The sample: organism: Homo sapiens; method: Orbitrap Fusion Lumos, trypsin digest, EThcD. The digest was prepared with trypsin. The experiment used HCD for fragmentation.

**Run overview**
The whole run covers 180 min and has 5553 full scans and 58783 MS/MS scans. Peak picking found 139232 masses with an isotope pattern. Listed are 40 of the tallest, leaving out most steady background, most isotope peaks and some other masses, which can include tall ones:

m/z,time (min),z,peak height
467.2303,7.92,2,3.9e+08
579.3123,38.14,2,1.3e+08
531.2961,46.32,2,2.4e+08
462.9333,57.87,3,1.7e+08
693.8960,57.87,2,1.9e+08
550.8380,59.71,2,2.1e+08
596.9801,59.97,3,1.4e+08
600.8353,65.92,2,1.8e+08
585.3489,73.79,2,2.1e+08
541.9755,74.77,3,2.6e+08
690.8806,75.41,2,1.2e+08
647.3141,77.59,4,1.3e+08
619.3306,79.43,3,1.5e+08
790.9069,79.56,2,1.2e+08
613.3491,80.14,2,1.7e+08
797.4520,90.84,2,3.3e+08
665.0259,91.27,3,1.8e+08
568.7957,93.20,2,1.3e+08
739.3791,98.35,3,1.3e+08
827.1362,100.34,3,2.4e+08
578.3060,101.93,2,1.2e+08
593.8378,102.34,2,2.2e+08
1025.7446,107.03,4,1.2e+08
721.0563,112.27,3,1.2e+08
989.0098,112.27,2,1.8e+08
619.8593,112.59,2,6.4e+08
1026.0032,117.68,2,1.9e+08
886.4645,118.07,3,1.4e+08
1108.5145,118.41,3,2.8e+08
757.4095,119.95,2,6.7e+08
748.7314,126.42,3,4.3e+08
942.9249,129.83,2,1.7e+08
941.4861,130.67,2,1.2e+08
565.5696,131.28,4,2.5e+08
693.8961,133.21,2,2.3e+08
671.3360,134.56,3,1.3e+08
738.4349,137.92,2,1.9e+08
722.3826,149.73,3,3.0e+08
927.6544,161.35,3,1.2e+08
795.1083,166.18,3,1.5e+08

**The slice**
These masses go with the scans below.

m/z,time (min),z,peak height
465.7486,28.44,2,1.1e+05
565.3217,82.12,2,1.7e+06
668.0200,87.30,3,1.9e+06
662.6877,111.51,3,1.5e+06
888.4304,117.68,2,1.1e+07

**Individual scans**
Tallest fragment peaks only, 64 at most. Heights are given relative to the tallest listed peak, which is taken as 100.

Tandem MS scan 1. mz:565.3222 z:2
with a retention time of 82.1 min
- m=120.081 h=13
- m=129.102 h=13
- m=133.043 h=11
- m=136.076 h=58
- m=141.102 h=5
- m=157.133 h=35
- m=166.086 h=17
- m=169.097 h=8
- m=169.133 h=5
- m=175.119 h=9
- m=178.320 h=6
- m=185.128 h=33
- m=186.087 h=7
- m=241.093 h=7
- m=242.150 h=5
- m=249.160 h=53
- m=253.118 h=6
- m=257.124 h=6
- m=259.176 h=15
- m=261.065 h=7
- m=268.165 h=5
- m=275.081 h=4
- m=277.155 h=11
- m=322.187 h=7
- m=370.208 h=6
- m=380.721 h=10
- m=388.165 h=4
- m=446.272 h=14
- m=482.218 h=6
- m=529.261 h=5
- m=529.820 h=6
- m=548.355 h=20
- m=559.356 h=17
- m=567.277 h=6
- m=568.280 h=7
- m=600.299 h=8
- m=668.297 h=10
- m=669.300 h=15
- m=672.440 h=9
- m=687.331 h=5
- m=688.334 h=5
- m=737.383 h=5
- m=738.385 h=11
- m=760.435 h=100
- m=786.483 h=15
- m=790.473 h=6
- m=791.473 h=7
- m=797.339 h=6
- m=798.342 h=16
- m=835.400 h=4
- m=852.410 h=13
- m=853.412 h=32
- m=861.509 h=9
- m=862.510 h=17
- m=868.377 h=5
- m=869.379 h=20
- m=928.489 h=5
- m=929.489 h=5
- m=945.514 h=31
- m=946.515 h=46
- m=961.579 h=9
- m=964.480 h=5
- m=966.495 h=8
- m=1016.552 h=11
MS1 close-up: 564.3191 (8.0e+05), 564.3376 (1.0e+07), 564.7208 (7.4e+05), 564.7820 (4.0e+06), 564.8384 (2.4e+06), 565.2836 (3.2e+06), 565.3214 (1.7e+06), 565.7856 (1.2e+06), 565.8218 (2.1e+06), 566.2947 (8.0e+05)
Possible identities:
#1 LAGQPDLLFR - 99%
Fragment assignments: 175.119 -> y1, 322.187 -> y2, 548.355 -> y4, 760.435 -> y6, 380.721 -> y6^2+, 945.514 -> y8, 1016.552 -> y9, 185.128 -> b2, 242.150 -> b3, 370.208 -> b4, 928.489 -> y8-NH3, 157.133 -> a2, 257.124 -> int(AGQ), 120.081 -> imm(F), 929.489 -> y8-NH3 M+1

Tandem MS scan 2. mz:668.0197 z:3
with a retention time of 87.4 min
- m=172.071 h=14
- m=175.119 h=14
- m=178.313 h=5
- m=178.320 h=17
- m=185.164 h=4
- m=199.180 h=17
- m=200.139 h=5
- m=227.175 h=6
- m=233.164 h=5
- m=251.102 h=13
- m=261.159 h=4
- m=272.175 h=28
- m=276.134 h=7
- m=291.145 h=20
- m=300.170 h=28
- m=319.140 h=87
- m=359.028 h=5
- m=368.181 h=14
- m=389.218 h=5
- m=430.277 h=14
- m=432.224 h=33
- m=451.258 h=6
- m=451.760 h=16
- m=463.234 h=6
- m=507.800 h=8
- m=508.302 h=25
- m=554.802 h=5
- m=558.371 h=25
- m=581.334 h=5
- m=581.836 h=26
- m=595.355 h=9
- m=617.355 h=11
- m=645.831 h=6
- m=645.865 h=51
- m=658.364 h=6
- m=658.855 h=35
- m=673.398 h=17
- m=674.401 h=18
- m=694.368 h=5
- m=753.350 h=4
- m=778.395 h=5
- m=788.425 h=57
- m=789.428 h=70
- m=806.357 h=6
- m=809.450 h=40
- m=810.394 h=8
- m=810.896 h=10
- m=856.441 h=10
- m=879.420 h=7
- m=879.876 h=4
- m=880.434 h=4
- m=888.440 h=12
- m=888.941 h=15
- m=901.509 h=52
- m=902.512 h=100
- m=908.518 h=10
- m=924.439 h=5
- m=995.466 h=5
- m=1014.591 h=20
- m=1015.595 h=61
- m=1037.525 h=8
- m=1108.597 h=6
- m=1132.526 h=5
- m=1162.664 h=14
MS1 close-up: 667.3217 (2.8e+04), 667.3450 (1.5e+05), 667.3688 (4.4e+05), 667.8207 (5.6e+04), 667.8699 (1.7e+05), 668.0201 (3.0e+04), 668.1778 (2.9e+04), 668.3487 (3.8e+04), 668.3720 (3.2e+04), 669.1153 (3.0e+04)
Possible identities:
#1 IIGVAQADKEM[Oxidation]VDVVGWR - 60%
Fragment assignments: 175.119 -> y1, 810.394 -> y14^2+, 888.440 -> y16^2+, 227.175 -> b2, 300.170 -> y5-NH3^2+, 778.395 -> y14-CH4SO^2+, 856.441 -> y16-CH4SO^2+, 879.420 -> y16-H2O^2+, 1108.597 -> b11-CH4SO, 199.180 -> a2, 810.896 -> y14^2+ M+1, 888.941 -> y16^2+ M+1

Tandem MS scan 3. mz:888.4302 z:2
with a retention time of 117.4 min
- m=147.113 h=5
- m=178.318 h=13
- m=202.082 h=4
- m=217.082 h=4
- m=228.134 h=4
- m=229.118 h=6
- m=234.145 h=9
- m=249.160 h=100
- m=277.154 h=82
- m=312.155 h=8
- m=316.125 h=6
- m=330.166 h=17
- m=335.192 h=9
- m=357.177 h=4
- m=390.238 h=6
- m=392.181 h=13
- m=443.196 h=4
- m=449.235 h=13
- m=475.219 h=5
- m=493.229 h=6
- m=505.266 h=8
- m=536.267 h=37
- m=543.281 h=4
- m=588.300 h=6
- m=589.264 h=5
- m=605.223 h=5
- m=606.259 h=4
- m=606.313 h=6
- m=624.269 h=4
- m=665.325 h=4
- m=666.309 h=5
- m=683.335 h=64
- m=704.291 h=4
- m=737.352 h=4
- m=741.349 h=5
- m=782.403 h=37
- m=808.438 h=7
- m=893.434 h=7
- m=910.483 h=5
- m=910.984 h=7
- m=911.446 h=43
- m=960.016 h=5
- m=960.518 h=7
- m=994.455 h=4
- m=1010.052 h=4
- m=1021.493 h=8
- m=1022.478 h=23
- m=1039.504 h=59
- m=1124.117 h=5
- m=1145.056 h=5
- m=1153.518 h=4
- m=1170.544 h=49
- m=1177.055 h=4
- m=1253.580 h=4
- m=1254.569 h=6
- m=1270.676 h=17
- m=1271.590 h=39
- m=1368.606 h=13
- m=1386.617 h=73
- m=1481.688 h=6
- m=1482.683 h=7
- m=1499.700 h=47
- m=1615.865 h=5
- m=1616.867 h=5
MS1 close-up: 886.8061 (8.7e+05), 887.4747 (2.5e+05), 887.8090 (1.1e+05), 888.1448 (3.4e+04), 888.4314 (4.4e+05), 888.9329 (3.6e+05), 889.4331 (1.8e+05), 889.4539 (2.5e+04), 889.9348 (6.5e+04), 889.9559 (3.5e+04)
Possible identities:
#1 LYLDTMQEVFSNTSK - 99%
Fragment assignments: 147.113 -> y1, 234.145 -> y2, 335.192 -> y3, 449.235 -> y4, 536.267 -> y5, 683.335 -> y6, 782.403 -> y7, 911.446 -> y8, 1039.504 -> y9, 1170.544 -> y10, 1271.590 -> y11, 1386.617 -> y12, 1499.700 -> y13, 277.154 -> b2, 390.238 -> b3, 505.266 -> b4, 606.313 -> b5, 737.352 -> b6, 994.455 -> b8, 665.325 -> y6-H2O, 666.309 -> y6-NH3, 893.434 -> y8-H2O, 1021.493 -> y9-H2O, 1022.478 -> y9-NH3, 1153.518 -> y10-NH3, 1253.580 -> y11-H2O, 1254.569 -> y11-NH3, 1368.606 -> y12-H2O, 1481.688 -> y13-H2O, 1482.683 -> y13-NH3, 741.349 -> y13-H2O^2+, 588.300 -> b5-H2O, 249.160 -> a2, 202.082 -> int(SN), 217.082 -> int(DT), 229.118 -> int(LD), 312.155 -> int(LDT-H2O), 330.166 -> int(LDT), 357.177 -> int(QEV), 392.181 -> int(YLD), 493.229 -> int(YLDT)

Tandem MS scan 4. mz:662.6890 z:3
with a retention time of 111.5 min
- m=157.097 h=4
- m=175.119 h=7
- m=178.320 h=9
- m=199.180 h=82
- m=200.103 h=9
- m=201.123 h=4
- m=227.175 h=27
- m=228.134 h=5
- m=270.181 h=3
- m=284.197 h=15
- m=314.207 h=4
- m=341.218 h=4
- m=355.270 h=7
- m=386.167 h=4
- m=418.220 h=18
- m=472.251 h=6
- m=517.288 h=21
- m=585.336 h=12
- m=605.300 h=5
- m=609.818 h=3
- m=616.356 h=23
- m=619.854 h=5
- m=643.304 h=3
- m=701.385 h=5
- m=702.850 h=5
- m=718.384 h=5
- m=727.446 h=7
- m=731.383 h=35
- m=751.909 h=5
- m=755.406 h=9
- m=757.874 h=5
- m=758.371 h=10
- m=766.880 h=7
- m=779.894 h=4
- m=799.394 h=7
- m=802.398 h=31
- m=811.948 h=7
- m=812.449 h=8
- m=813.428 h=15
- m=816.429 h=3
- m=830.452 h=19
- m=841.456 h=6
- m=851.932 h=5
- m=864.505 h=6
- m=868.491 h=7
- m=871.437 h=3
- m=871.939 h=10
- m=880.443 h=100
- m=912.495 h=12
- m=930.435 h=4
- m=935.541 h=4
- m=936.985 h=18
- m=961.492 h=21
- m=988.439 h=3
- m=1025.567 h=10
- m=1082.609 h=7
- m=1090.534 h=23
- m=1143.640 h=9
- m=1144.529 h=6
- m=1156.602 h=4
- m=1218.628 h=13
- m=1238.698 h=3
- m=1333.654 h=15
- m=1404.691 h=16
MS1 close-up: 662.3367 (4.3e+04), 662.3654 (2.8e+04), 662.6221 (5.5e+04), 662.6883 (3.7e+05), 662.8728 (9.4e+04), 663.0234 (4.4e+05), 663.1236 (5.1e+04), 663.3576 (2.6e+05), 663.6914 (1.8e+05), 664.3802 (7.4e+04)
Possible identities:
#1 IIGVAQADKEMVDVVGWR - 99%
Fragment assignments: 175.119 -> y1, 418.220 -> y3, 517.288 -> y4, 616.356 -> y5, 731.383 -> y6, 830.452 -> y7, 961.492 -> y8, 1090.534 -> y9, 1218.628 -> y10, 609.818 -> y10^2+, 1333.654 -> y11, 1404.691 -> y12, 702.850 -> y12^2+, 766.880 -> y13^2+, 802.398 -> y14^2+, 851.932 -> y15^2+, 880.443 -> y16^2+, 936.985 -> y17^2+, 227.175 -> b2, 284.197 -> b3, 1025.567 -> b10, 1156.602 -> b11, 813.428 -> b16^2+, 757.874 -> y13-H2O^2+, 758.371 -> y13-NH3^2+, 871.437 -> y16-H2O^2+, 199.180 -> a2, 157.097 -> int(GV), 200.103 -> int(AQ), 228.134 -> int(GVA), 270.181 -> int(IGV), 341.218 -> int(IGVA), 386.167 -> int(AQAD)
Likely interfering peptide: RSLDIPMVILGTAHPVKFPEAVEK [z=4] - 472.251 -> b4, 585.336 -> b5, 912.495 -> b8, 1143.640 -> y10

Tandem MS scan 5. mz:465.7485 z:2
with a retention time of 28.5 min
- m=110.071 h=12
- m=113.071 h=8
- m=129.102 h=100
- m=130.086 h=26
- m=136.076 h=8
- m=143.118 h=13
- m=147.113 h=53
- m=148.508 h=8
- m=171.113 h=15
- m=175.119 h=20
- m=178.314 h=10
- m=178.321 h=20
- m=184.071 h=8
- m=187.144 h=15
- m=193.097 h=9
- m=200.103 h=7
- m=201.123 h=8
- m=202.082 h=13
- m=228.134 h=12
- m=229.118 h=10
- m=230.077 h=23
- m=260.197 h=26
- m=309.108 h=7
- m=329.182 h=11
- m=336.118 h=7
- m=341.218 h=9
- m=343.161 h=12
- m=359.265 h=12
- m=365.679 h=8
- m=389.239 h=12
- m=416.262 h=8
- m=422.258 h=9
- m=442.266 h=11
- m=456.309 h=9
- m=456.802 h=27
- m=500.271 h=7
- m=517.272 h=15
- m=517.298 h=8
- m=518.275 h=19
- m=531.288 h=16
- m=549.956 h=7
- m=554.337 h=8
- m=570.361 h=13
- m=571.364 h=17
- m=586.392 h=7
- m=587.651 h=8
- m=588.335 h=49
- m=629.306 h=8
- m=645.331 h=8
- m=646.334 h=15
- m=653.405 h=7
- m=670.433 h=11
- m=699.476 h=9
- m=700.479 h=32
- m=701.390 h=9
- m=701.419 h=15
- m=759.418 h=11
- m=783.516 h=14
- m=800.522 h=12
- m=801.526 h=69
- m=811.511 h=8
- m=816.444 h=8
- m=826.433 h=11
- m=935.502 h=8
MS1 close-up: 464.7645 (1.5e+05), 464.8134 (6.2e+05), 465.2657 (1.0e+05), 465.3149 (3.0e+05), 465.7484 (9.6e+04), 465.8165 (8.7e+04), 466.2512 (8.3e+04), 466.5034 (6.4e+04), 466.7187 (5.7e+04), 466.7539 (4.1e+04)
Possible identities:
#1 NDLAQLEK - 98%
Fragment assignments: 147.113 -> y1, 389.239 -> y3, 517.298 -> y4, 588.335 -> y5, 701.419 -> y6, 816.444 -> y7, 230.077 -> b2, 343.161 -> b3, 129.102 -> y1-H2O, 130.086 -> y1-NH3, 500.271 -> y4-NH3, 202.082 -> a2
Likely interfering peptide: KTLNIVLK [z=2] - 260.197 -> y2, 359.265 -> y3, 570.361 -> b5, 586.392 -> y5, 699.476 -> y6, 800.522 -> y7

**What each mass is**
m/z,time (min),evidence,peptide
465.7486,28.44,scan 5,NDLAQLEK
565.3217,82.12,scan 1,LAGQPDLLFR
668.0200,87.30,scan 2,IIGVAQADKEM[Oxidation]VDVVGWR (uncertain)
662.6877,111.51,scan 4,IIGVAQADKEMVDVVGWR
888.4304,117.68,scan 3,LYLDTMQEVFSNTSK